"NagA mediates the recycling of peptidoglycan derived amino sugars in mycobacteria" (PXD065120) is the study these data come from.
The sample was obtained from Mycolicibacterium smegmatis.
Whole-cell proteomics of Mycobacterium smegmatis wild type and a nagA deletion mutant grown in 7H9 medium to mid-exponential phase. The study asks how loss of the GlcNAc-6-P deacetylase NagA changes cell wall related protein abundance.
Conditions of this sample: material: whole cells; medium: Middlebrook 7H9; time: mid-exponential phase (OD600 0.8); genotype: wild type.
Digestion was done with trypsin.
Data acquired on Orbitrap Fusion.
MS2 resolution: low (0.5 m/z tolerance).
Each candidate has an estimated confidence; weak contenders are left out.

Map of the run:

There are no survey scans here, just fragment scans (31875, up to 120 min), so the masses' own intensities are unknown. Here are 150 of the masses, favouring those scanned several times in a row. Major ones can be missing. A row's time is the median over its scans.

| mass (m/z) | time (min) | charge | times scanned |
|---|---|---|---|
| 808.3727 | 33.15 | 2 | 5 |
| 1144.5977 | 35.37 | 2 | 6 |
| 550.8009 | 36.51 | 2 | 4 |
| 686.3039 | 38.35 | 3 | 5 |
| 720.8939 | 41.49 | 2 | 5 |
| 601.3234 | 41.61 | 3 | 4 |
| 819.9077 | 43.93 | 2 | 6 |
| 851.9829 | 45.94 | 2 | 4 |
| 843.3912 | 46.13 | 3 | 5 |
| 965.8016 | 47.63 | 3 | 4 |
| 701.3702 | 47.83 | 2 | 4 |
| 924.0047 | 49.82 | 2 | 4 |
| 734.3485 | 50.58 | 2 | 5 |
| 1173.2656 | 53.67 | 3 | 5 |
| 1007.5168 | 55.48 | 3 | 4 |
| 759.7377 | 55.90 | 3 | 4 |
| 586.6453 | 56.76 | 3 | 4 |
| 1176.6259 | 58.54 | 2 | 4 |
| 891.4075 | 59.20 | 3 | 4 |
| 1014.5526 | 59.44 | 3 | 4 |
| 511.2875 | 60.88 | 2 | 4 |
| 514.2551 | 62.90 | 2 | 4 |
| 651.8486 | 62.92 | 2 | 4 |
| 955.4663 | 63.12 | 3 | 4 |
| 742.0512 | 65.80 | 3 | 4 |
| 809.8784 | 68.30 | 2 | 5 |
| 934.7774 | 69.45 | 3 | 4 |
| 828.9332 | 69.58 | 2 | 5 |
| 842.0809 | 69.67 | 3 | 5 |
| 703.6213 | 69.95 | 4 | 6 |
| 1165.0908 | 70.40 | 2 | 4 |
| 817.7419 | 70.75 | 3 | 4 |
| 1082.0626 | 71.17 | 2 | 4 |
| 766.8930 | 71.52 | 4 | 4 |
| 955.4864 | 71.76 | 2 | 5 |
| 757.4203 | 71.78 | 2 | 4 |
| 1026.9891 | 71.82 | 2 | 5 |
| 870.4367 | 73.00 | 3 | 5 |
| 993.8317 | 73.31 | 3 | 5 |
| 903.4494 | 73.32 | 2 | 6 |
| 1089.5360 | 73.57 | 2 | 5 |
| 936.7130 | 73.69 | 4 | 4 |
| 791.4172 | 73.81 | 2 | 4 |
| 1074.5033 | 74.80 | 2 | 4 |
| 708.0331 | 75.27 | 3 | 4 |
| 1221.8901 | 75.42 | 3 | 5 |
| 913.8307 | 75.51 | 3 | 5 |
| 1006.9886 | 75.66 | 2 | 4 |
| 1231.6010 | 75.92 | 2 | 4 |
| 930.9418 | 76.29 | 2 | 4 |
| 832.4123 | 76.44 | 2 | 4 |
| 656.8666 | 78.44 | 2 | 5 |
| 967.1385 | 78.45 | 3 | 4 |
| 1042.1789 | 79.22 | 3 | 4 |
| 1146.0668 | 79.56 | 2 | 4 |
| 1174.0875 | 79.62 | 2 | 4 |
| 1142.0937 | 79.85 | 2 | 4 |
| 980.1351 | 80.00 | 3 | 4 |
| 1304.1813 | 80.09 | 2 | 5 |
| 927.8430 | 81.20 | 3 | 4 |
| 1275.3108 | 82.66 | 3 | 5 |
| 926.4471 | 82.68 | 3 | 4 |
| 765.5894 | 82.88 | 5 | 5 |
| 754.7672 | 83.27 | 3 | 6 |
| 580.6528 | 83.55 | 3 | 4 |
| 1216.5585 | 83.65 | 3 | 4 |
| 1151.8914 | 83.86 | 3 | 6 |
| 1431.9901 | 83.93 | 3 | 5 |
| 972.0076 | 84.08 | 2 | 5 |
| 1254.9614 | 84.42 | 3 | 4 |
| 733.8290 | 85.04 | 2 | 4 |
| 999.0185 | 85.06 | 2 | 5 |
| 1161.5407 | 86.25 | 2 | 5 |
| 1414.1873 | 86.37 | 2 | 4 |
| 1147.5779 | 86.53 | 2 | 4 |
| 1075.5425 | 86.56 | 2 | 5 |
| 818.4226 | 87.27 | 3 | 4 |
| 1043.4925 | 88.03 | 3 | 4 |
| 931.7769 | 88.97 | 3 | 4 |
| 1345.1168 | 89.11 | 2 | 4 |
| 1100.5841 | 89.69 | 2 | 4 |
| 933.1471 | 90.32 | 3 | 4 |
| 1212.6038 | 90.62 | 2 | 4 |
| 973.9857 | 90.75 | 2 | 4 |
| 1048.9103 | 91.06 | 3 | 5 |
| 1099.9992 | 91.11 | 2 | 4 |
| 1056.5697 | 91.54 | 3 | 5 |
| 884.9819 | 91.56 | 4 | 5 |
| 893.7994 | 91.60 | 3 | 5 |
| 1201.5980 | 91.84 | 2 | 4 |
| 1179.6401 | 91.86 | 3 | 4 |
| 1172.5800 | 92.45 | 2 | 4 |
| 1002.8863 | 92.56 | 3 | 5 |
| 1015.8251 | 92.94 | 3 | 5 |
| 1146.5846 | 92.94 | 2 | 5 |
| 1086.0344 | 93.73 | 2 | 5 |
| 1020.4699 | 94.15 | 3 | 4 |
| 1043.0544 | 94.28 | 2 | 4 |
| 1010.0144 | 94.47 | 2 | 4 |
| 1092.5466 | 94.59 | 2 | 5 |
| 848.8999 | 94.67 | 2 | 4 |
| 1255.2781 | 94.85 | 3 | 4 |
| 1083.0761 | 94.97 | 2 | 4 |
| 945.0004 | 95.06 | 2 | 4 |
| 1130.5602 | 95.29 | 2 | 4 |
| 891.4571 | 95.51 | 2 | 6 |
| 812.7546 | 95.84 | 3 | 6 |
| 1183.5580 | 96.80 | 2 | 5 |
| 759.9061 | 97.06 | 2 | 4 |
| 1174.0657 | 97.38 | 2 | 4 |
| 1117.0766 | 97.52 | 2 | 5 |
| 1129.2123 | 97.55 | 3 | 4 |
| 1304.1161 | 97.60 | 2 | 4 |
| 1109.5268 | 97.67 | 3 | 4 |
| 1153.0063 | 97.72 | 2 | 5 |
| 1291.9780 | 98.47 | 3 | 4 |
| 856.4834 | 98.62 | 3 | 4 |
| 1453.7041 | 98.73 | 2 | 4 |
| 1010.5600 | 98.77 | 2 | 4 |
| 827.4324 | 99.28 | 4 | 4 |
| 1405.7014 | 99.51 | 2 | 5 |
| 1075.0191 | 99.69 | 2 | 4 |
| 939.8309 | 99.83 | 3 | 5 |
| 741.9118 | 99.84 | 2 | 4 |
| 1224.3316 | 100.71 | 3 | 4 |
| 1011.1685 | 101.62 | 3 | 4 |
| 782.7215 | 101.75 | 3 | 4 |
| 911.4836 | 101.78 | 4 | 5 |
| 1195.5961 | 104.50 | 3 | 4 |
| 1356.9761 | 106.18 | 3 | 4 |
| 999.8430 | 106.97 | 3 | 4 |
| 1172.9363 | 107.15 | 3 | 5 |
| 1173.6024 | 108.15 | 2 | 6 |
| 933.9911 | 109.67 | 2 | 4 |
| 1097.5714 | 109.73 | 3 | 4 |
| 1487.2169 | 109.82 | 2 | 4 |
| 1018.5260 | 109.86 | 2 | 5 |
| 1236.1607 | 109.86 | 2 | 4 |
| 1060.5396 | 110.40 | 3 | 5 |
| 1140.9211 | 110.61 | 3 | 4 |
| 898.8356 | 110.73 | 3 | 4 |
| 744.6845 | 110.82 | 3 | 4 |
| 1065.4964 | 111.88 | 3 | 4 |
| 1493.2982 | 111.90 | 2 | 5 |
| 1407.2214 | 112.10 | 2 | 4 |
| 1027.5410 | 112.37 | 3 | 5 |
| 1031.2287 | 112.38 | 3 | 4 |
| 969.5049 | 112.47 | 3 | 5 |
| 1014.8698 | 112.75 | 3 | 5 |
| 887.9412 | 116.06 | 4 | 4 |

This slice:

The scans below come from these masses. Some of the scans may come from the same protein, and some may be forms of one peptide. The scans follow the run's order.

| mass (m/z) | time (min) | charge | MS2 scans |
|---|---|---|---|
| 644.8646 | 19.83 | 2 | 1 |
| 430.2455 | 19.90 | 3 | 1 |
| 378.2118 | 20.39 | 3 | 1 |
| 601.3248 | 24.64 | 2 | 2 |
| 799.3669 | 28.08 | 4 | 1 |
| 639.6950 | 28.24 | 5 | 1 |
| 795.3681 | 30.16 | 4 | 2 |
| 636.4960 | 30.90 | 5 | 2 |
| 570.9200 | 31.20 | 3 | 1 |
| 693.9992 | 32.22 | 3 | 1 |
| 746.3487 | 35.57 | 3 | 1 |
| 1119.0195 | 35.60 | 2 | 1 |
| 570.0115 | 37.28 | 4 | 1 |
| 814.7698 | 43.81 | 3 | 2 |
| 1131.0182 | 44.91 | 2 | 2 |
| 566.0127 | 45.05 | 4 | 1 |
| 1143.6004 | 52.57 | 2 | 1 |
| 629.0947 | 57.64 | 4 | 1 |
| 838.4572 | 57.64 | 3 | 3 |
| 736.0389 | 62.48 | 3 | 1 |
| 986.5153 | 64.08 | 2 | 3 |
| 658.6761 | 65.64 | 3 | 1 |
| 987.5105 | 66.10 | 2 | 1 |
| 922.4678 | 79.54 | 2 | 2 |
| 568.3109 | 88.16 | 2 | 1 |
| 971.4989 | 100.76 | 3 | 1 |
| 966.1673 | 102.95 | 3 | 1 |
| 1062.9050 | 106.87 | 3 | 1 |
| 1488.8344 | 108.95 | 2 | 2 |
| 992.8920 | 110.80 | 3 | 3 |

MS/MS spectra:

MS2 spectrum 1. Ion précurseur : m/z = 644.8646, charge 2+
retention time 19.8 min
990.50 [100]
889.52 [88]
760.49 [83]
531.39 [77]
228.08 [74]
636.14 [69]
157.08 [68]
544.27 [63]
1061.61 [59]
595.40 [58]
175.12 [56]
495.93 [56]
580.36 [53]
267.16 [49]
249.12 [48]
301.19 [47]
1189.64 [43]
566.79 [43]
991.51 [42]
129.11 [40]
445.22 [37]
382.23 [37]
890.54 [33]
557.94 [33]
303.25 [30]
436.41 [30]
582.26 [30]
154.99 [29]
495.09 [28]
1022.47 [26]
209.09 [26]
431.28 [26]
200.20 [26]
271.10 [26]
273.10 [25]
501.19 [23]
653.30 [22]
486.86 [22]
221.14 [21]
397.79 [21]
Best hit: VGAATETDLKKR (very strong, 99%)
Annotation: y(8) (990.50), y(7) (889.52), y(6) (760.49), y(9)++ (531.39), b(3) (228.08), parent-H2O++ (636.14), b(2) (157.08), y(4) (544.27), y(9) (1061.61), y(11)++ (595.40), y(1) (175.12), y(8)++ (495.93), y(11) (1189.64), y(10)++ (566.79), y(8) 13C (991.51), a(2) (129.11), y(7)++ (445.22), b(5)-H2O (382.23), y(7) 13C (890.54), b(11)++ or y(10)-H2O++ (557.94), y(2) (303.25), y(7)-H2O++ (436.41), y(3) (431.28), a(3) (200.20), a(4) (271.10), a(6) (501.19), y(8)-H2O++ (486.86)

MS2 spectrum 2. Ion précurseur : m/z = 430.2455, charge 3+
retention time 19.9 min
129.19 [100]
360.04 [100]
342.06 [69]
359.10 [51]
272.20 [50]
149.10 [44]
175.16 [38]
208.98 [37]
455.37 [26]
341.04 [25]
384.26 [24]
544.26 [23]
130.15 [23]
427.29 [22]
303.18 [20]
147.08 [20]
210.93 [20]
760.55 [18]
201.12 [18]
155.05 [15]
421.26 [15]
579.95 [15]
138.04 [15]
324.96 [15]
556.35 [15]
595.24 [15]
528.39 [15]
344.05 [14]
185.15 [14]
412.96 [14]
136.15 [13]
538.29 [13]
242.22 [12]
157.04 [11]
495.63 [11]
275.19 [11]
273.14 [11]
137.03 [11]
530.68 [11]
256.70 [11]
Same neutral mass as scan 1, in a different charge state and at about the same time. Shared peaks include scan 1's b(2), y(1), y(2), y(4), y(6) and y(11)++.
Best hit: VGAATETDLKKR (very strong, 99%)
Annotation: a(2) (129.19), y(1) (175.16), y(4) (544.26), y(2) (303.18), y(6) (760.55), y(11)++ (595.24), b(2) (157.04)

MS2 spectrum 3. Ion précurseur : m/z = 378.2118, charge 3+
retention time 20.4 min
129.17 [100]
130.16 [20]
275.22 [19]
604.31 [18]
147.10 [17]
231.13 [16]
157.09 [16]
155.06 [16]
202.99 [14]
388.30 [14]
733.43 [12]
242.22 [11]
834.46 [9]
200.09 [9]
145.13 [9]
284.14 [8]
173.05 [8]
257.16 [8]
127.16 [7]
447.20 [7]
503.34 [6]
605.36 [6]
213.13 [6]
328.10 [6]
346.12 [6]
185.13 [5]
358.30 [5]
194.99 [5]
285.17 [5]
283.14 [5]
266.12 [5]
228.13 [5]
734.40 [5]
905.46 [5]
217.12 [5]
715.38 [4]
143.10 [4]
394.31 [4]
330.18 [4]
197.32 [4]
Compared with scan 1, this peptide measures about 156.10 Da lighter. Shared peaks include scan 1's b(2) and b(3). Shifted by that mass: that scan's y(2) to 147.10 (y(1) here), y(3) to 275.22 (y(2) here), y(4) to 388.30 (y(3) here), y(6) to 604.31 (y(5) here), y(7) to 733.43 (y(6) here).
Best hit: VGAATETDLKK (very strong, 99%)
Annotation: a(2) or y(1)-H2O (129.17), y(2) (275.22), y(5) (604.31), y(1) (147.10), b(2) (157.09), y(3) (388.30), y(6) (733.43), y(7) (834.46), a(3) (200.09), y(2)-H2O (257.16), y(4) (503.34), y(5) 13C (605.36), y(6)-H2O++ (358.30), b(3) (228.13), y(6) 13C (734.40), y(8) (905.46), y(6)-H2O (715.38)

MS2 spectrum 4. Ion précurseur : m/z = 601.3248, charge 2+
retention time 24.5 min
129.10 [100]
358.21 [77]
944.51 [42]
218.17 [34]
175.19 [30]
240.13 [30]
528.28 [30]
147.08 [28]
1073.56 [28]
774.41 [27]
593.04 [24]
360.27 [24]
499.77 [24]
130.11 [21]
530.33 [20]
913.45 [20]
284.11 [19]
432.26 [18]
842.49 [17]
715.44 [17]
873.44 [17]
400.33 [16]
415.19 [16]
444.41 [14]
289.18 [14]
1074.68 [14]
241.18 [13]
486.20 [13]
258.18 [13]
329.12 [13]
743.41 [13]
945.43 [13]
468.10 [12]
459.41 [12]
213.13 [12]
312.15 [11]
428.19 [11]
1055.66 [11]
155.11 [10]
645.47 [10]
Best hit: KEAVEDAVAAAK (very strong, 99%)
Annotation: y(1)-H2O (129.10), y(10) (944.51), y(2) (218.17), b(2)-H2O (240.13), b(11)++ or y(11)-H2O++ (528.28), y(1) (147.08), y(11) (1073.56), y(8) (774.41), y(4) (360.27), y(6) (530.33), b(9) (913.45), b(8) (842.49), y(9) (873.44), a(4) (400.33), y(3) (289.18), y(11) 13C (1074.68), b(2) (258.18), b(3) (329.12), b(7) (743.41), y(10) 13C (945.43), y(5) (459.41), b(3)-NH3 (312.15), b(4) (428.19), y(7) (645.47)

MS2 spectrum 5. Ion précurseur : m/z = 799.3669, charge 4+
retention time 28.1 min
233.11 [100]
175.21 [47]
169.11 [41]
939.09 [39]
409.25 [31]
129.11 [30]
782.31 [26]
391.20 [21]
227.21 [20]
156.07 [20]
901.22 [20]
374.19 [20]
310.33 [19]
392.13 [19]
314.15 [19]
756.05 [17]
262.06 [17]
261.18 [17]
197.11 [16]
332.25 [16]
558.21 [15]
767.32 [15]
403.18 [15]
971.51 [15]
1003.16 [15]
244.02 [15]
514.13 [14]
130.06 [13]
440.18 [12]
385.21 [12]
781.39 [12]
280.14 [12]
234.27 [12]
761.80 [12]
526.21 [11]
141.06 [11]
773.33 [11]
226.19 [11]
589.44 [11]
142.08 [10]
Best hit: M[Oxidation]ILTTETAVVDKPADEDEHGHGHHHGHAH (strong, 90%)
Annotation: a(2) (233.11), y(17)++ (939.09), y(2) (227.21), y(1) (156.07), b(3) (374.19), b(2) (261.18), y(5) (558.21), y(4)-H2O (403.18), y(18)++ (1003.16)

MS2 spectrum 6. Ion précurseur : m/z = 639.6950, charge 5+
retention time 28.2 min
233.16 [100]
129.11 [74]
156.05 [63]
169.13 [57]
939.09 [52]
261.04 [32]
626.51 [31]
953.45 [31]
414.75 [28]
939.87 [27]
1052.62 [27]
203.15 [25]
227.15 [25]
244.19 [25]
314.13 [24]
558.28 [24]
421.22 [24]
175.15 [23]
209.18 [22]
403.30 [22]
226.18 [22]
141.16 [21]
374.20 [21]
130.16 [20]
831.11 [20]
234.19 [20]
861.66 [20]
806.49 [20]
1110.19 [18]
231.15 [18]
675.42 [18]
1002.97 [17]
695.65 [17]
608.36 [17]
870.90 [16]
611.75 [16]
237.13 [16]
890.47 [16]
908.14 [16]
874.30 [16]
Same neutral mass as scan 5, at another charge and at about the same time. The peaks in common include scan 5's b(2), b(3), y(1), y(2), y(5), y(17)++ and y(18)++.
Best hit: M[Oxidation]ILTTETAVVDKPADEDEHGHGHHHGHAH (very strong, 99%)
Annotation: a(2) (233.16), y(1) (156.05), y(17)++ (939.09), b(2) (261.04), y(17)+++ (626.51), y(2) (227.15), y(5) (558.28), y(4) (421.22), y(2)-H2O (209.18), b(3) (374.20), y(23)+++ (831.11), b(7) (806.49), y(20)++ (1110.19), y(12)++ (675.42), y(18)++ (1002.97), y(16)++ (890.47)

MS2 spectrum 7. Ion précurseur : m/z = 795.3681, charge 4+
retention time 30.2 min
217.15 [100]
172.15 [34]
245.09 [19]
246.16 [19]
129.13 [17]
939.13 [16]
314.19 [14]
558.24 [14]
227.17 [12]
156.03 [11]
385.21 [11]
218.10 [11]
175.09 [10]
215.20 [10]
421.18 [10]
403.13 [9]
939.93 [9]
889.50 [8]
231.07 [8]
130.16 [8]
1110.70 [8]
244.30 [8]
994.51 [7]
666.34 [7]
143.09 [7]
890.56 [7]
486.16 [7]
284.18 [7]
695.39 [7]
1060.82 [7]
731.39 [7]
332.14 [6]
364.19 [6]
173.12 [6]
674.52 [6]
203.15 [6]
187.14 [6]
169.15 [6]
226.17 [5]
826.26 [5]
Compared with scan 5, the neutral mass is about 16.00 Da lighter. Shared peaks include scan 5's y(1), y(2) and y(5). Moved by the same mass: scan 5's b(2) to 245.09.
Best hit: MILTTETAVVDKPADEDEHGHGHHHGHAH (strong, 90%)
Annotation: a(2) (217.15), b(2) (245.09), y(17)++ or b(26)+++ (939.13), y(5) (558.24), y(2) (227.17), y(1) (156.03), y(4) (421.18), y(4)-H2O (403.13), y(8) (889.50), y(6) (695.39), y(3) (364.19)

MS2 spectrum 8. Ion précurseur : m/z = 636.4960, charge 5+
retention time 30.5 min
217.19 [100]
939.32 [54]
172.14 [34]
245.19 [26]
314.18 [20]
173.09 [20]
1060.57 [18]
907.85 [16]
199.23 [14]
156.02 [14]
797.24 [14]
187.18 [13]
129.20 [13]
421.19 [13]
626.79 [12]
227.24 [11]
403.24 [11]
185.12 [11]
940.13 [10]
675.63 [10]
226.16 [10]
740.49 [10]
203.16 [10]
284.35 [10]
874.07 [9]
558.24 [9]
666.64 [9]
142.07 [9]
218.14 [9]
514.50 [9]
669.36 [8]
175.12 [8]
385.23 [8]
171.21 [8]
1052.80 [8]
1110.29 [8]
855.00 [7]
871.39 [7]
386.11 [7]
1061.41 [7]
The same neutral mass as scan 7, at another charge and at about the same time. Recurring here: scan 7's b(2), y(1), y(4) and y(5).
Best hit: MILTTETAVVDKPADEDEHGHGHHHGHAH (strong, 90%)
Annotation: a(2) (217.19), y(17)++ or b(26)+++ (939.32), b(2) (245.19), y(19)++ (1060.57), y(1) (156.02), y(14)++ or y(22)+++ (797.24), y(4) (421.19), y(2) or b(2)-H2O (227.24), y(4)-H2O (403.24), y(12)++ (675.63), y(20)+++ (740.49), y(24)+++ (874.07), y(5) (558.24), y(18)+++ (669.36), y(20)++ (1110.29), y(15)++ (855.00), y(8)-H2O (871.39)

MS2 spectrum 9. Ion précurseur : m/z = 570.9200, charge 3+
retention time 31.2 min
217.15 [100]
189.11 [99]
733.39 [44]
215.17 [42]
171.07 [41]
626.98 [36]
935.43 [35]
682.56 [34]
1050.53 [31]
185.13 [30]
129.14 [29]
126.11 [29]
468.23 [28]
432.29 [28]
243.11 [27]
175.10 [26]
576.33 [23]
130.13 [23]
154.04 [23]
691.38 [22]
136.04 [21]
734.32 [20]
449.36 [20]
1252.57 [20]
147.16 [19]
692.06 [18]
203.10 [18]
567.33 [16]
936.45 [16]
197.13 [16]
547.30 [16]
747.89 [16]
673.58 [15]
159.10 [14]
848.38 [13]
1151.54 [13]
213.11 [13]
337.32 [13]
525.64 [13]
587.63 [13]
Best hit: SEIETTDSDWDREK (very strong, 99%)
Annotation: b(2) (217.15), a(2) (189.11), y(5) (733.39), y(10)++ (626.98), y(7) (935.43), y(11)-H2O++ (682.56), y(8) (1050.53), y(1)-H2O (129.14), y(7)++ (468.23), y(3) (432.29), y(9)++ (576.33), y(11)++ (691.38), y(5) 13C (734.32), y(10) (1252.57), y(1) (147.16), y(9)-H2O++ (567.33), y(7) 13C (936.45), y(4) (547.30), y(12)++ (747.89), immonium W (159.10), y(6) (848.38), y(9) (1151.54), y(8)++ (525.64)

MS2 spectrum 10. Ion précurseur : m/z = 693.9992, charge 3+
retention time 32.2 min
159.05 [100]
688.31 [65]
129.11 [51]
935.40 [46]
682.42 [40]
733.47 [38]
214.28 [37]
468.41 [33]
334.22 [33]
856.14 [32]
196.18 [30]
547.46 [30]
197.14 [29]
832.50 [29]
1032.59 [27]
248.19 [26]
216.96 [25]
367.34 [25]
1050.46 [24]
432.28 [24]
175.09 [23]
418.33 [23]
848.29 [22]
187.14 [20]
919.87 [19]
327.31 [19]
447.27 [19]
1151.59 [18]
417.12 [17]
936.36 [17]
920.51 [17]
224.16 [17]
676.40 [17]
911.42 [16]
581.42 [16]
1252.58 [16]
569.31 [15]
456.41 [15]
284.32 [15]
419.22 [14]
Relative to scan 9, the neutral mass is about 369.24 Da heavier. The peaks in common include that scan's y(4), y(5), y(6), y(7), y(7)++, y(8), y(9) and y(10).
Best hit: QIKSEIETTDSDWDREK (very strong, 99%)
Annotation: immonium W (159.05), parent-H2O+++ (688.31), y(1)-H2O (129.11), y(7) (935.40), b(6)-NH3 or y(11)-H2O++ (682.42), y(5) (733.47), a(2) (214.28), y(7)++ (468.41), y(14)++ (856.14), y(4) (547.46), y(3)++ (216.96), y(5)++ (367.34), y(8) (1050.46), y(3) (432.28), y(10)+++ (418.33), y(6) (848.29), y(15)++ (919.87), y(9) (1151.59), y(7) 13C (936.36), b(2)-H2O (224.16), y(10) (1252.58), b(5)-NH3 (569.31), b(8)-H2O++ (456.41)

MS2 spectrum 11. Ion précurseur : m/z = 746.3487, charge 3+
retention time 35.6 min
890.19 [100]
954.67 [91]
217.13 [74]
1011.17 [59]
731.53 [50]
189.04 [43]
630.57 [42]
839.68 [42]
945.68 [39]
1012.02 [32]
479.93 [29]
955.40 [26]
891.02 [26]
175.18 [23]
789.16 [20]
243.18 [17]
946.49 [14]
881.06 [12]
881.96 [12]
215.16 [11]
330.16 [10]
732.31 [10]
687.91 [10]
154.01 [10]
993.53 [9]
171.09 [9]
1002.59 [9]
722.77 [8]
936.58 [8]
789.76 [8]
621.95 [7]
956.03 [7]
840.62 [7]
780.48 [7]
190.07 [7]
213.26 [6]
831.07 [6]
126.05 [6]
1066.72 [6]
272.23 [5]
Against scan 9, the neutral mass is about 526.29 Da heavier. The peaks in common include scan 9's b(2). Shifted by that mass, divided by the ion's charge: scan 9's y(7)++ to 731.53 (y(11)++ here), y(8)++ to 789.16 (y(12)++ here), y(9)++ to 839.68 (y(13)++ here), y(10)++ to 890.19 (y(14)++ here), y(11)++ to 954.67 (y(15)++ here).
Best hit: SEIETTDSDWDREKLQER (very strong, 99%)
Annotation: y(14)++ (890.19), y(15)++ (954.67), b(2) (217.13), y(16)++ (1011.17), y(11)++ (731.53), a(2) (189.04), y(9)++ (630.57), y(13)++ (839.68), y(15)-H2O++ (945.68), y(7)++ (479.93), y(1) (175.18), y(12)++ (789.16), y(14)-H2O++ (881.06), b(3) (330.16), y(10)++ (687.91), y(17)-H2O++ (1066.72)

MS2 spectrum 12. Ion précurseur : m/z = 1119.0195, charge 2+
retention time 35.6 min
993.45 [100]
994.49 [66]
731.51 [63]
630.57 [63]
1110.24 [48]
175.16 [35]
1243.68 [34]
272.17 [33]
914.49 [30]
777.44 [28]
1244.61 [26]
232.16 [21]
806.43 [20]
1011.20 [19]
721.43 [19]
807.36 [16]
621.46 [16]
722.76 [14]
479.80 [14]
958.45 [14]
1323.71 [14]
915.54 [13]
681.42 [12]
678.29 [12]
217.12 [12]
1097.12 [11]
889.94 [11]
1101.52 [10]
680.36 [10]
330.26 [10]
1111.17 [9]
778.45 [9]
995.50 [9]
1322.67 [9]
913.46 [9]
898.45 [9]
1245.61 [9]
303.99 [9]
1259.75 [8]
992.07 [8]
Same neutral mass as scan 11, at another charge and at about the same time. Recurring here: that scan's b(2), b(3), y(1), y(9)++, y(11)++, y(14)++ and y(16)++.
Best hit: SEIETTDSDWDREKLQER (strong, 90%)
Annotation: y(11)++ (731.51), y(9)++ (630.57), parent-H2O++ (1110.24), y(1) (175.16), y(16)++ (1011.20), y(9)-H2O++ (621.46), y(7) (958.45), b(2) (217.12), y(14)++ (889.94), b(3) (330.26), y(2) (303.99), y(9) (1259.75)

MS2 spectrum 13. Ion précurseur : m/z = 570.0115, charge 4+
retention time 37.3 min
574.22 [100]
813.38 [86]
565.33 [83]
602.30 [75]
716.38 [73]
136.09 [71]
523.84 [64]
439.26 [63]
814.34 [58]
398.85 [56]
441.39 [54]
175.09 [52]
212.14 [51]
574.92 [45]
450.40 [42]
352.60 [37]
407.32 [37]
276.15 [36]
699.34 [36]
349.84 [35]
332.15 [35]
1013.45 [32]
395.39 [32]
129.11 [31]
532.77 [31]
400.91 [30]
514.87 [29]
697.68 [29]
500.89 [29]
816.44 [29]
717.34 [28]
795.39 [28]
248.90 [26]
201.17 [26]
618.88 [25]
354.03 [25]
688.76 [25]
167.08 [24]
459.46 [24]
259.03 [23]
Best hit: ESHPHDITM[Oxidation]TVEAPNYYTR (very strong, 99%)
Annotation: y(6) (813.38), y(4) (602.30), y(5) (716.38), immonium Y (136.09), b(9)-H2O++ (523.84), y(3) (439.26), y(6) 13C (814.34), y(1) (175.09), b(6)++ (352.60), y(6)++ (407.32), y(2) (276.15), y(8) (1013.45), b(9)++ (532.77), b(12)++ (697.68), b(7) (816.44), y(5) 13C (717.34), y(6)-H2O (795.39), b(3) (354.03), b(12)-H2O++ or b(12)-NH3++ (688.76), b(8)++ or b(12)-H2O+++ (459.46)

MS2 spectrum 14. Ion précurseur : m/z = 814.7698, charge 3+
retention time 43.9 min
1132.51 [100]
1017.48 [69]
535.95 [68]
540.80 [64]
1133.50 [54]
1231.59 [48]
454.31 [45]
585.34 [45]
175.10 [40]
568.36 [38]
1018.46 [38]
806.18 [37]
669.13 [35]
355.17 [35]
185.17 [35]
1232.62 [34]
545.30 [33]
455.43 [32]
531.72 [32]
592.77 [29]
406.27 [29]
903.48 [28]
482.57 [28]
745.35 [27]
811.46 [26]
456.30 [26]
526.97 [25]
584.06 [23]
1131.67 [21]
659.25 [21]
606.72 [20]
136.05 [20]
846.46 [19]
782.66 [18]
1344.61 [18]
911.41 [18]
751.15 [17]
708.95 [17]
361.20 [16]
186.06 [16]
Best hit: RVVVNKDSTVIVDGGGTAEAIADR (very strong, 99%)
Annotation: y(12) (1132.51), y(11) (1017.48), y(12) 13C (1133.50), y(13) (1231.59), b(4) (454.31), y(1) (175.10), b(5) (568.36), y(11) 13C (1018.46), b(3) (355.17), y(13) 13C (1232.62), y(5) (545.30), b(7)++ (406.27), y(9) (903.48), y(7) (745.35), b(7) (811.46), b(11)++ (606.72), y(8) (846.46), y(14) (1344.61), y(3) (361.20)

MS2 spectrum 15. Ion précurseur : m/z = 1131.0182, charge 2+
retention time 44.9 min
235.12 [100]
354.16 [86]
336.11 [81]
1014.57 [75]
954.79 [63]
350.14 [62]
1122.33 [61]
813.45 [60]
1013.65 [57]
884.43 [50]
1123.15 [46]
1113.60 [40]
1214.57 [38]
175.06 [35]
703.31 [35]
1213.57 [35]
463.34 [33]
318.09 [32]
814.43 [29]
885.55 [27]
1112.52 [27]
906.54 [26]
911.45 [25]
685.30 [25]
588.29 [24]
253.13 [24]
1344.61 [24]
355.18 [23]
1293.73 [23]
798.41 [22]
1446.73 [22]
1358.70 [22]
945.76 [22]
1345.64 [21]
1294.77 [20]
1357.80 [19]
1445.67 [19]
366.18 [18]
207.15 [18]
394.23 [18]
Against scan 13, this peptide measures about 16.00 Da lighter. Recurring here: that scan's b(3), y(1), y(6) and y(8).
Best hit: ESHPHDITMTVEAPNYYTR (very strong, 99%)
Annotation: b(3) (354.16), b(3)-H2O (336.11), y(16)++ (954.79), parent-H2O++ (1122.33), y(6) (813.45), y(8) (1013.65), y(7) (884.43), y(1) (175.06), b(6) (703.31), y(10) (1213.57), y(6) 13C (814.43), y(7) 13C (885.55), y(9) (1112.52), b(6)-H2O (685.30), b(5) (588.29), y(11) (1344.61), b(3) 13C (355.18), b(7)-H2O (798.41), y(11) 13C (1345.64), y(12) (1445.67)

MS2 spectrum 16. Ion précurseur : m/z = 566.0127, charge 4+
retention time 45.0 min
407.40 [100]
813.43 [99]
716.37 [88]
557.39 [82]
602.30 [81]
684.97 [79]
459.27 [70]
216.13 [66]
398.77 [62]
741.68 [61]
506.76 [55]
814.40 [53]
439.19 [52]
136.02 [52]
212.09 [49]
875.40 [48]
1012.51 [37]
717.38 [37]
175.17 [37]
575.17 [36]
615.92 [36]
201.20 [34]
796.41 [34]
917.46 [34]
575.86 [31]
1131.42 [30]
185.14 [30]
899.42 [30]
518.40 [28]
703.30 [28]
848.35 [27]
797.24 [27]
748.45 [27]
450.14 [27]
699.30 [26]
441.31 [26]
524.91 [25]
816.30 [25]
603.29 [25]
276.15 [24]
The same neutral mass as scan 15, in a different charge state and at about the same time. The peaks in common include that scan's b(6), y(1) and y(6).
Best hit: ESHPHDITMTVEAPNYYTR (very strong, 99%)
Annotation: y(6)++ (407.40), y(6) (813.43), y(5) (716.37), y(4) (602.30), b(8)++ (459.27), y(6) 13C (814.40), y(3) (439.19), immonium Y (136.02), y(5) 13C (717.38), y(1) (175.17), b(10)++ (575.17), b(11)-H2O++ (615.92), b(8) (917.46), b(8)-H2O (899.42), b(6) (703.30), y(5)-NH3 (699.30), b(9)++ (524.91), b(7) (816.30), y(4) 13C (603.29), y(2) (276.15)

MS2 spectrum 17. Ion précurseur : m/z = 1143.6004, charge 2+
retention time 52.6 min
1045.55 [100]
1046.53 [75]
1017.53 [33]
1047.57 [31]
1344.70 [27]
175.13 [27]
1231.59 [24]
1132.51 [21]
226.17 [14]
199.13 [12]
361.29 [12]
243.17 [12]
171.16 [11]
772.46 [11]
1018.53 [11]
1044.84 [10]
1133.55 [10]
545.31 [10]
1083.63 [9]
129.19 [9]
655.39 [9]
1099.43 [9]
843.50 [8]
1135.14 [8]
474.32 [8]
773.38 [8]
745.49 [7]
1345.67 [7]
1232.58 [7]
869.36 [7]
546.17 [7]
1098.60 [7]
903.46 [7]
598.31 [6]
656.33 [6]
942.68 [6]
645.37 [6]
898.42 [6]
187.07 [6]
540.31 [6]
Against scan 14, this peptide measures about 156.10 Da lighter. Shared peaks include scan 14's y(3), y(5), y(7), y(9), y(11), y(12), y(13) and y(14). Moved by the same mass: scan 14's b(3) to 199.13 (b(2) here), b(7) to 655.39 (b(6) here).
Best hit: VVVNKDSTVIVDGGGTAEAIADR (very strong, 99%)
Annotation: y(11) (1017.53), y(14) (1344.70), y(1) (175.13), y(13) (1231.59), y(12) (1132.51), b(2) (199.13), y(3) (361.29), a(2) (171.16), y(11) 13C (1018.53), y(21)++ (1044.84), y(12) 13C (1133.55), y(5) (545.31), b(6) (655.39), b(8) (843.50), y(4) (474.32), y(7) (745.49), y(14) 13C (1345.67), y(13) 13C (1232.58), y(9) (903.46), b(9) (942.68), b(5) (540.31)

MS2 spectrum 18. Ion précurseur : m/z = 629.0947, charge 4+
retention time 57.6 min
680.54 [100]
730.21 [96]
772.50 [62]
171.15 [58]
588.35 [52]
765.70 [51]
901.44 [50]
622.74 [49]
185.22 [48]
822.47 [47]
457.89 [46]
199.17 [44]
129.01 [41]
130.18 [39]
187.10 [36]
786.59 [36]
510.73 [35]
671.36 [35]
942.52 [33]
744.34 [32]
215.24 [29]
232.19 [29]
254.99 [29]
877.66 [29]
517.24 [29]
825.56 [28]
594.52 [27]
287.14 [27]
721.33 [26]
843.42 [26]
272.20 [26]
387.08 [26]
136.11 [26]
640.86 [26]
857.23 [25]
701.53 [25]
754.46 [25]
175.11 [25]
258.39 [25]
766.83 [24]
Compared with scan 17, the neutral mass is about 227.16 Da heavier. Recurring here: that scan's b(2), b(8) and b(9). Moved by the same mass: scan 17's y(3) to 588.35 (y(5) here), y(4) to 701.53 (y(6) here), y(5) to 772.50 (y(7) here).
Best hit: VVVNKDSTVIVDGGGTAEAIADRVK (very strong, 99%)
Annotation: y(14)++ (680.54), y(15)++ (730.21), y(7) (772.50), a(2) (171.15), y(5) (588.35), y(8) (901.44), y(13)++ (622.74), b(2) (199.17), y(1)-H2O (129.01), y(16)++ (786.59), b(9) (942.52), y(18)-H2O++ (877.66), y(4) (517.24), y(12)++ (594.52), b(8) (843.42), y(7)++ (387.08), y(6) (701.53), y(7)-H2O (754.46)

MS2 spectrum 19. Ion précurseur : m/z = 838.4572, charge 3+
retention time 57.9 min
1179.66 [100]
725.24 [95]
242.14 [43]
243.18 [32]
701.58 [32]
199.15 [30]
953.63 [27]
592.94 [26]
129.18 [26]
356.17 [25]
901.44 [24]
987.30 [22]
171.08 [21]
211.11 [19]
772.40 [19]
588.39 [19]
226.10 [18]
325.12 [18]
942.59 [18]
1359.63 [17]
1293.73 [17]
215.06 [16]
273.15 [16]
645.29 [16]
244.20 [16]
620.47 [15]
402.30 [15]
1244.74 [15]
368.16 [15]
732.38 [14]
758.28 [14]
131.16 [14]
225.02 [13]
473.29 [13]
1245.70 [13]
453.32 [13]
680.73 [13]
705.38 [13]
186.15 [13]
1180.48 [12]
Same neutral mass as scan 18, in a different charge state and at about the same time. The peaks in common include scan 18's b(2), b(9), y(5), y(6), y(7), y(8) and y(14)++.
Best hit: VVVNKDSTVIVDGGGTAEAIADRVK (strong, 90%)
Annotation: b(7)-NH3 (725.24), y(6) (701.58), b(2) (199.15), y(1)-H2O (129.18), y(8) (901.44), a(2) (171.08), y(7) (772.40), y(5) (588.39), b(9) (942.59), y(14) (1359.63), y(19)+++ (620.47), y(3) (402.30), y(13) (1244.74), y(13) 13C (1245.70), y(14)++ (680.73)

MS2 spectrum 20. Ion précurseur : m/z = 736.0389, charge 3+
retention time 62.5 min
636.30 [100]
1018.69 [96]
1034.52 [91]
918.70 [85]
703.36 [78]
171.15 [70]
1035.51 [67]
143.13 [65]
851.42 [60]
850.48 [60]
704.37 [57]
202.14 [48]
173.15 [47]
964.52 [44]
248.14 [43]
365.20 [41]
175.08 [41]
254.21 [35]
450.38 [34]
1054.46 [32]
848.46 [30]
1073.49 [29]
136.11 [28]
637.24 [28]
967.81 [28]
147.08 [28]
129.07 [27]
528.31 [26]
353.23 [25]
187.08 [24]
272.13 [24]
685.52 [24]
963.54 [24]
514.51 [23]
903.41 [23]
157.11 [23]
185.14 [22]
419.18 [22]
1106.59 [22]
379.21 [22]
Best hit: VATVSSRDEQVGELVGEAMTK (very strong, 99%)
Annotation: y(6) (636.30), y(19)++ (1018.69), y(10) (1034.52), y(17)++ (918.70), y(20)+++ (703.36), b(2) (171.15), y(10) 13C (1035.51), a(2) (143.13), y(2) (248.14), y(4) (450.38), y(20)++ (1054.46), y(8) (848.46), b(10) (1073.49), y(6) 13C (637.24), y(18)++ (967.81), y(1) (147.08), y(1)-H2O (129.07), b(10)-H2O++ or b(6)-NH3 (528.31), b(4)-H2O (353.23), b(3) (272.13), y(3) (379.21)

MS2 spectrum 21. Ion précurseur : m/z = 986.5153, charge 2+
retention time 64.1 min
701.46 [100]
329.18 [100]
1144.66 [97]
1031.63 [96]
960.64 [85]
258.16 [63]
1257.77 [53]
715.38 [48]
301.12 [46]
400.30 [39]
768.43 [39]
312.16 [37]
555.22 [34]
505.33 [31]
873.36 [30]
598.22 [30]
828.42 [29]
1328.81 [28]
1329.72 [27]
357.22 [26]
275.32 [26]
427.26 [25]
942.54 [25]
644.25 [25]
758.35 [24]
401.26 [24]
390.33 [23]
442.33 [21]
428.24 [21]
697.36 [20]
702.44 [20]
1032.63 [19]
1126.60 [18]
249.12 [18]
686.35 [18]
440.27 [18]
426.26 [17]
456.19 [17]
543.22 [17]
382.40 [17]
Best hit: AADAVSEALLASATPVDDKK (very strong, 99%)
Annotation: y(6) (701.46), b(4) (329.18), y(11) (1144.66), y(10) (1031.63), y(9) (960.64), b(3) (258.16), y(12) (1257.77), b(8) (715.38), a(5) (400.30), y(4) (505.33), b(9) (828.42), y(13) (1328.81), y(13) 13C (1329.72), y(2) (275.32), y(9)-H2O (942.54), b(7) (644.25), y(3) (390.33), b(5) (428.24), b(8)-H2O (697.36), y(6) 13C (702.44), y(10) 13C (1032.63), y(11)-H2O (1126.60)

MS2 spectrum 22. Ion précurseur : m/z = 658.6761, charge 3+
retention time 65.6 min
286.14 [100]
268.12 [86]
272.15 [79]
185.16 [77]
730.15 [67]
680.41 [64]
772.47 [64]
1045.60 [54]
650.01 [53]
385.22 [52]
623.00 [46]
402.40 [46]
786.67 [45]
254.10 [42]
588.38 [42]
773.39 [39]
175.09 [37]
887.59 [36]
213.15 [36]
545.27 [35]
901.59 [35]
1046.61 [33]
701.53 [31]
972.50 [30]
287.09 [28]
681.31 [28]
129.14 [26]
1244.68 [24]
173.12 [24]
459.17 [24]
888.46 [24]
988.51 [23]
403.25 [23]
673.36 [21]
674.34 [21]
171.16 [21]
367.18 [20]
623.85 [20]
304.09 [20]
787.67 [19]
Compared with scan 18, this peptide measures about 539.34 Da lighter. Recurring here: that scan's y(5), y(6), y(7), y(8), y(13)++, y(14)++, y(15)++ and y(16)++. Shifted by that mass: scan 18's b(8) to 304.09 (b(3) here).
Best hit: DSTVIVDGGGTAEAIADRVK (very strong, 99%)
Annotation: b(3)-H2O (286.14), b(2)-H2O (185.16), y(15)++ (730.15), y(14)++ (680.41), y(7) (772.47), b(4)-H2O or y(3)-NH3 (385.22), y(13)++ (623.00), y(3) (402.40), y(16)++ (786.67), y(5) (588.38), y(7) 13C (773.39), a(2) (175.09), y(8) (901.59), y(6) (701.53), y(9) (972.50), y(1)-H2O (129.14), y(13) (1244.68), b(3) (304.09)

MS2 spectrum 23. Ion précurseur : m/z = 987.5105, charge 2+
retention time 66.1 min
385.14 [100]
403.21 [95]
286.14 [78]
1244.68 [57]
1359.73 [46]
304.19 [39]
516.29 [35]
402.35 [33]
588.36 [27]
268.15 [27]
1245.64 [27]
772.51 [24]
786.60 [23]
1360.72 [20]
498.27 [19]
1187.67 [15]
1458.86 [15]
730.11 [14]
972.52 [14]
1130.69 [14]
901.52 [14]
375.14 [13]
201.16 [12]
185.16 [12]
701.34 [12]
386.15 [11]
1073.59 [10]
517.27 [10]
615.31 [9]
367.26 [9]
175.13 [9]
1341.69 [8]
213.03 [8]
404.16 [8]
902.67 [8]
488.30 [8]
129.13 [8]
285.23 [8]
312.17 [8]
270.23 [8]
Same neutral mass as scan 22, at another charge and at about the same time. Shared peaks include scan 22's y(5), y(6), y(7), y(8), y(9), y(13), y(15)++ and y(16)++.
Best hit: DSTVIVDGGGTAEAIADRVK (very strong, 99%)
Annotation: b(4)-H2O (385.14), b(4) (403.21), b(3)-H2O (286.14), y(13) (1244.68), y(14) (1359.73), b(3) (304.19), b(5) (516.29), y(3) (402.35), y(5) (588.36), y(13) 13C (1245.64), y(7) (772.51), y(16)++ (786.60), y(14) 13C (1360.72), b(5)-H2O (498.27), y(12) (1187.67), y(15) (1458.86), y(15)++ (730.11), y(9) (972.52), y(11) (1130.69), y(8) (901.52), a(4) (375.14), b(2)-H2O (185.16), y(6) (701.34), b(4)-H2O 13C (386.15), y(10) or b(12) (1073.59), b(6) (615.31), a(2) (175.13), y(14)-H2O (1341.69), b(4) 13C (404.16), y(8) 13C (902.67), a(5) (488.30), y(1)-H2O (129.13)

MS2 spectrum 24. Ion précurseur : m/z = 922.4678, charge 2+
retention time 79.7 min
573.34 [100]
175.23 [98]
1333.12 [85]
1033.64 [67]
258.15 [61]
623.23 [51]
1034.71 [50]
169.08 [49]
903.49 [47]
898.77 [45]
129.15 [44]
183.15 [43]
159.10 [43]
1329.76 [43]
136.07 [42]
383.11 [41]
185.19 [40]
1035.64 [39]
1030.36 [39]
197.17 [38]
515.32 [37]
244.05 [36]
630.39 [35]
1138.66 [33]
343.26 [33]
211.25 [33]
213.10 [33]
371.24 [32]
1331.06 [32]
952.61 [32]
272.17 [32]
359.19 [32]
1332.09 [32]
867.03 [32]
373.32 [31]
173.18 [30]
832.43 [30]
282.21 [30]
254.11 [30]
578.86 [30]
Compared with scan 21, this peptide measures about 128.10 Da lighter. Recurring here: that scan's b(3). Moved by the same mass: scan 21's y(6) to 573.34 (y(5) here), y(9) to 832.43 (y(8) here), y(10) to 903.49 (y(9) here).
Best hit: AADAVSEALLASATPVDDK (strong, 90%)
Annotation: y(5) (573.34), b(3) (258.15), y(9) (903.49), y(1)-H2O (129.15), y(13) (1329.76), b(6) (515.32), y(8) (832.43)

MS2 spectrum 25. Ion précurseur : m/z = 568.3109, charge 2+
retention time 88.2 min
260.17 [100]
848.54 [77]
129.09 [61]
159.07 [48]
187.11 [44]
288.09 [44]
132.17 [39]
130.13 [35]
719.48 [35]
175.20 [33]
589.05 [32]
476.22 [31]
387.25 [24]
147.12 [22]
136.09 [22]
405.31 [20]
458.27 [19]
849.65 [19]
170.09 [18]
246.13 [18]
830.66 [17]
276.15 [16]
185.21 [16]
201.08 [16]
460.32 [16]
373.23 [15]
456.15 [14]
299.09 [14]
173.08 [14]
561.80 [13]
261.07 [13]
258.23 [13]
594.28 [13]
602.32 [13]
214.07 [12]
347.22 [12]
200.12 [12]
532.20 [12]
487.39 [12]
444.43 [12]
Best hit: TWEFQALLK (very strong, 99%)
Annotation: y(2) or a(2) (260.17), y(7) (848.54), y(1)-H2O (129.09), immonium W (159.07), b(2) (288.09), y(6) (719.48), y(1) (147.12), y(7) 13C (849.65), y(3) (373.23), y(4) (444.43)

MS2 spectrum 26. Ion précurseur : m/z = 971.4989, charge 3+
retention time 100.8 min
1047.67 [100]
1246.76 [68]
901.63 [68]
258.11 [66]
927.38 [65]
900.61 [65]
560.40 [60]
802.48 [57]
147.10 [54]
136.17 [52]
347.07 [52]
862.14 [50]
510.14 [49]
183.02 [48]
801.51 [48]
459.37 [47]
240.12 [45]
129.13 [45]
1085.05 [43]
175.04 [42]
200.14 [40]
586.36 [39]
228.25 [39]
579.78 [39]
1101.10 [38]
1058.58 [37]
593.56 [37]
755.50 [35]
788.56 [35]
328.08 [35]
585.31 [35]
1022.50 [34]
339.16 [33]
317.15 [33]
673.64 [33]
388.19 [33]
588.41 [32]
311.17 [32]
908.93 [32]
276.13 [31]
Best hit: AAM[Oxidation]GYTGSATIEQLQQAQFVQITAAGLK (very strong, 99%)
Annotation: y(10) (1047.67), y(12) (1246.76), b(10) (927.38), y(9) (900.61), y(6) (560.40), y(1) (147.10), immonium Y (136.17), b(4) (347.07), b(5) (510.14), y(8) (801.51), y(5) (459.37), y(1)-H2O (129.13), b(11)-H2O (1022.50), y(3) (317.15), y(7) (673.64), y(4) (388.19), y(11)++ (588.41)

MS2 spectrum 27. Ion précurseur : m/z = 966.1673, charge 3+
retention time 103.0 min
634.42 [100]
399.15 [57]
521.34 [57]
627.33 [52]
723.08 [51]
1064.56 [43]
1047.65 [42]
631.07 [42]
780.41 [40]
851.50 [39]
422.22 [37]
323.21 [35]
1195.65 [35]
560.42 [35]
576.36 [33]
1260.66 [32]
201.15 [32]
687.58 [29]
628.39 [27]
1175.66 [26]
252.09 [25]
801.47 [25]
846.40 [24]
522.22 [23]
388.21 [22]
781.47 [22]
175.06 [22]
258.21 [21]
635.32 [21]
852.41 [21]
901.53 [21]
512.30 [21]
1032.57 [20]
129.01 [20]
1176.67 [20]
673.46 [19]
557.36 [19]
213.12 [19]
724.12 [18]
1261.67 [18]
Relative to scan 26, this peptide measures about 15.99 Da lighter. Shared peaks include scan 26's y(4), y(6), y(7), y(8) and y(10).
Best hit: AAMGYTGSATIEQLQQAQFVQITAAGLK (strong, 90%)
Annotation: y(10) (1047.65), y(6) (560.42), y(11) (1175.66), y(8) (801.47), y(4) (388.21), y(1)-H2O (129.01), y(11) 13C (1176.67), y(7) (673.46)

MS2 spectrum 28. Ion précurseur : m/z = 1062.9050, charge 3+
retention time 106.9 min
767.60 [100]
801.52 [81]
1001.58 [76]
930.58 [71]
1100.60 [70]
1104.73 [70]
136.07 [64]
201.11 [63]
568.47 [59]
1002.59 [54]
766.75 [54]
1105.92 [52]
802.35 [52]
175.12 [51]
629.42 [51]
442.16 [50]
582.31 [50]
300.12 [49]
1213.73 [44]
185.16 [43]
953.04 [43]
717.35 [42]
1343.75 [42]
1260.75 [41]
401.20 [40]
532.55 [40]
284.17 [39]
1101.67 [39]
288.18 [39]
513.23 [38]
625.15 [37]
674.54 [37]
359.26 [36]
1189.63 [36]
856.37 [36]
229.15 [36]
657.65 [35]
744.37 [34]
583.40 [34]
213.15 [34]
Best hit: VPALHNTSTLEALNAIGAAELVAEGDVELLR (strong, 90%)
Annotation: y(7) (801.52), y(9) (1001.58), y(8) (930.58), y(10) (1100.60), y(9) 13C (1002.59), b(15)++ (766.75), y(7) 13C (802.35), y(1) (175.12), y(5) (629.42), b(11)++ (582.31), y(11) (1213.73), y(10) 13C (1101.67), y(2) (288.18), b(13)++ (674.54), y(6) (744.37)

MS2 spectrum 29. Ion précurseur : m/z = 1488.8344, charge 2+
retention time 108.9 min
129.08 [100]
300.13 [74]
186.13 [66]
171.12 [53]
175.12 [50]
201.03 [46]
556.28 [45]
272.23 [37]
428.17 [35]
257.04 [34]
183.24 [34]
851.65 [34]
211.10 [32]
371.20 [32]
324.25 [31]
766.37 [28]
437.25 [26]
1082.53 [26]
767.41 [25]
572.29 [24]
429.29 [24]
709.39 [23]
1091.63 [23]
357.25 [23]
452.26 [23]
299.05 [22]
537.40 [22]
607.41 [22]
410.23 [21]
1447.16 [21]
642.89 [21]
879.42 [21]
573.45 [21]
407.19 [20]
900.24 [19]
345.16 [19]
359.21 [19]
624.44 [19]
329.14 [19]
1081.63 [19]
Best hit: VAEAGKPLLIVAEDVEGEALSTLVVNAIR (strong, 90%)
Annotation: b(3) (300.13), b(2) (171.12), y(1) (175.12), b(6) (556.28), a(3) (272.23), b(5) (428.17), b(4) (371.20), b(8) (766.37), y(5) (572.29), b(11) (1091.63), b(5)-H2O (410.23), b(9) (879.42), y(3) (359.21)

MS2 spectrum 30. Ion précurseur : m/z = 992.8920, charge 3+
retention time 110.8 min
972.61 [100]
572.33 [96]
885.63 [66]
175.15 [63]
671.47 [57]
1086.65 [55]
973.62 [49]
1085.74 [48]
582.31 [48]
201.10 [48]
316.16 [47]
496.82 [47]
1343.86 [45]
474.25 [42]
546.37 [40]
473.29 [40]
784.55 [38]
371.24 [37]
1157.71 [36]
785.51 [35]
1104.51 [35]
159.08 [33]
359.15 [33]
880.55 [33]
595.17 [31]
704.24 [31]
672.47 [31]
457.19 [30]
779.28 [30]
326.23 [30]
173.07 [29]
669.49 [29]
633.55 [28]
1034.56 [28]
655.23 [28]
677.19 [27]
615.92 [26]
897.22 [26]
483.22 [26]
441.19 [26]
The same neutral mass as scan 29, at another charge, but 2 min later. Recurring here: that scan's b(4), y(1), y(3) and y(5).
Best hit: VAEAGKPLLIVAEDVEGEALSTLVVNAIR (very strong, 99%)
Annotation: y(9) (972.61), y(5) (572.33), y(8) (885.63), y(1) (175.15), y(6) (671.47), y(9) 13C (973.62), y(10) (1085.74), b(10)++ (496.82), b(11)++ (546.37), y(4) (473.29), y(7) (784.55), b(4) (371.24), y(3) (359.15), b(14)++ (704.24), y(6) 13C (672.47)

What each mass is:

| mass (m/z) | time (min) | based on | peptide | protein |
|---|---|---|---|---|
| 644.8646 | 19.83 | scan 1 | VGAATETDLKKR | groEL1 |
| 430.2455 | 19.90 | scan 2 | VGAATETDLKKR | groEL1 |
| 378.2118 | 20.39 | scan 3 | VGAATETDLKK | groEL1 |
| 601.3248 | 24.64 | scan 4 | KEAVEDAVAAAK | groEL1 |
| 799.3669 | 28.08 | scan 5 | M[Oxidation]ILTTETAVVDKPADEDEHGHGHHHGHAH | groEL1 |
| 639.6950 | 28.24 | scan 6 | M[Oxidation]ILTTETAVVDKPADEDEHGHGHHHGHAH | groEL1 |
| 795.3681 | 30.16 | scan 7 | MILTTETAVVDKPADEDEHGHGHHHGHAH | groEL1 |
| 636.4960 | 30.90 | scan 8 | MILTTETAVVDKPADEDEHGHGHHHGHAH | groEL1 |
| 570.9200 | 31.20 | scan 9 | SEIETTDSDWDREK | groEL1 |
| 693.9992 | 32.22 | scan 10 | QIKSEIETTDSDWDREK | groEL1 |
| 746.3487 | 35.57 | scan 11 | SEIETTDSDWDREKLQER | groEL1 |
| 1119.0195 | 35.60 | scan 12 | SEIETTDSDWDREKLQER | groEL1 |
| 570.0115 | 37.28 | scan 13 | ESHPHDITM[Oxidation]TVEAPNYYTR | guaB |
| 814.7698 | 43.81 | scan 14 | RVVVNKDSTVIVDGGGTAEAIADR | groEL1 |
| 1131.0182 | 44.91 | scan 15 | ESHPHDITMTVEAPNYYTR | guaB |
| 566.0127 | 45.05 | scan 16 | ESHPHDITMTVEAPNYYTR | guaB |
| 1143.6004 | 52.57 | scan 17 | VVVNKDSTVIVDGGGTAEAIADR | groEL1 |
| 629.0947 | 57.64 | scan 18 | VVVNKDSTVIVDGGGTAEAIADRVK | groEL1 |
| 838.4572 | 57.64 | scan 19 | VVVNKDSTVIVDGGGTAEAIADRVK | groEL1 |
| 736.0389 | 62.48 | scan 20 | VATVSSRDEQVGELVGEAMTK | groEL1 |
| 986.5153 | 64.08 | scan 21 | AADAVSEALLASATPVDDKK | groEL1 |
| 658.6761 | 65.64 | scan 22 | DSTVIVDGGGTAEAIADRVK | groEL1 |
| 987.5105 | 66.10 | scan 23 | DSTVIVDGGGTAEAIADRVK | groEL1 |
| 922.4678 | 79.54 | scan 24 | AADAVSEALLASATPVDDK | groEL1 |
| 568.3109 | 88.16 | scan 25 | TWEFQALLK | glnE |
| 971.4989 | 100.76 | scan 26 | AAM[Oxidation]GYTGSATIEQLQQAQFVQITAAGLK | guaB |
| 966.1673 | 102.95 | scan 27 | AAMGYTGSATIEQLQQAQFVQITAAGLK | guaB |
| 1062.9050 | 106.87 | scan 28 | VPALHNTSTLEALNAIGAAELVAEGDVELLR | glnE |
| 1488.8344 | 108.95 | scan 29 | VAEAGKPLLIVAEDVEGEALSTLVVNAIR | groEL1 |
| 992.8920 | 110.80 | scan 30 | VAEAGKPLLIVAEDVEGEALSTLVVNAIR | groEL1 |

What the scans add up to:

- Scans 1, 2, 3, 4, 5, 6, 7, 8, 9, 10, 11, 12, 14, 17, 18, 19, 20, 21, 22, 23, 24, 29 and 30: 15 peptides of Chaperonin GroEL 1 (groEL1, A0QSS4). These scans cover residues 122-141, 146-166, 238-266, 320-366, 379-402 and 512-540 of its 540 residues.
- Scans 13, 15, 16, 26 and 27: 2 peptides of Inosine-5'-monophosphate dehydrogenase (guaB, I7G4D6). These scans cover residues 518-564 of its 564 residues.
- Scans 25 and 28: 2 peptides of Bifunctional glutamine synthetase adenylyltransferase/adenylyl-removing enzyme (glnE, A0R082). These scans cover residues 298-306 and 900-930 of its 999 residues.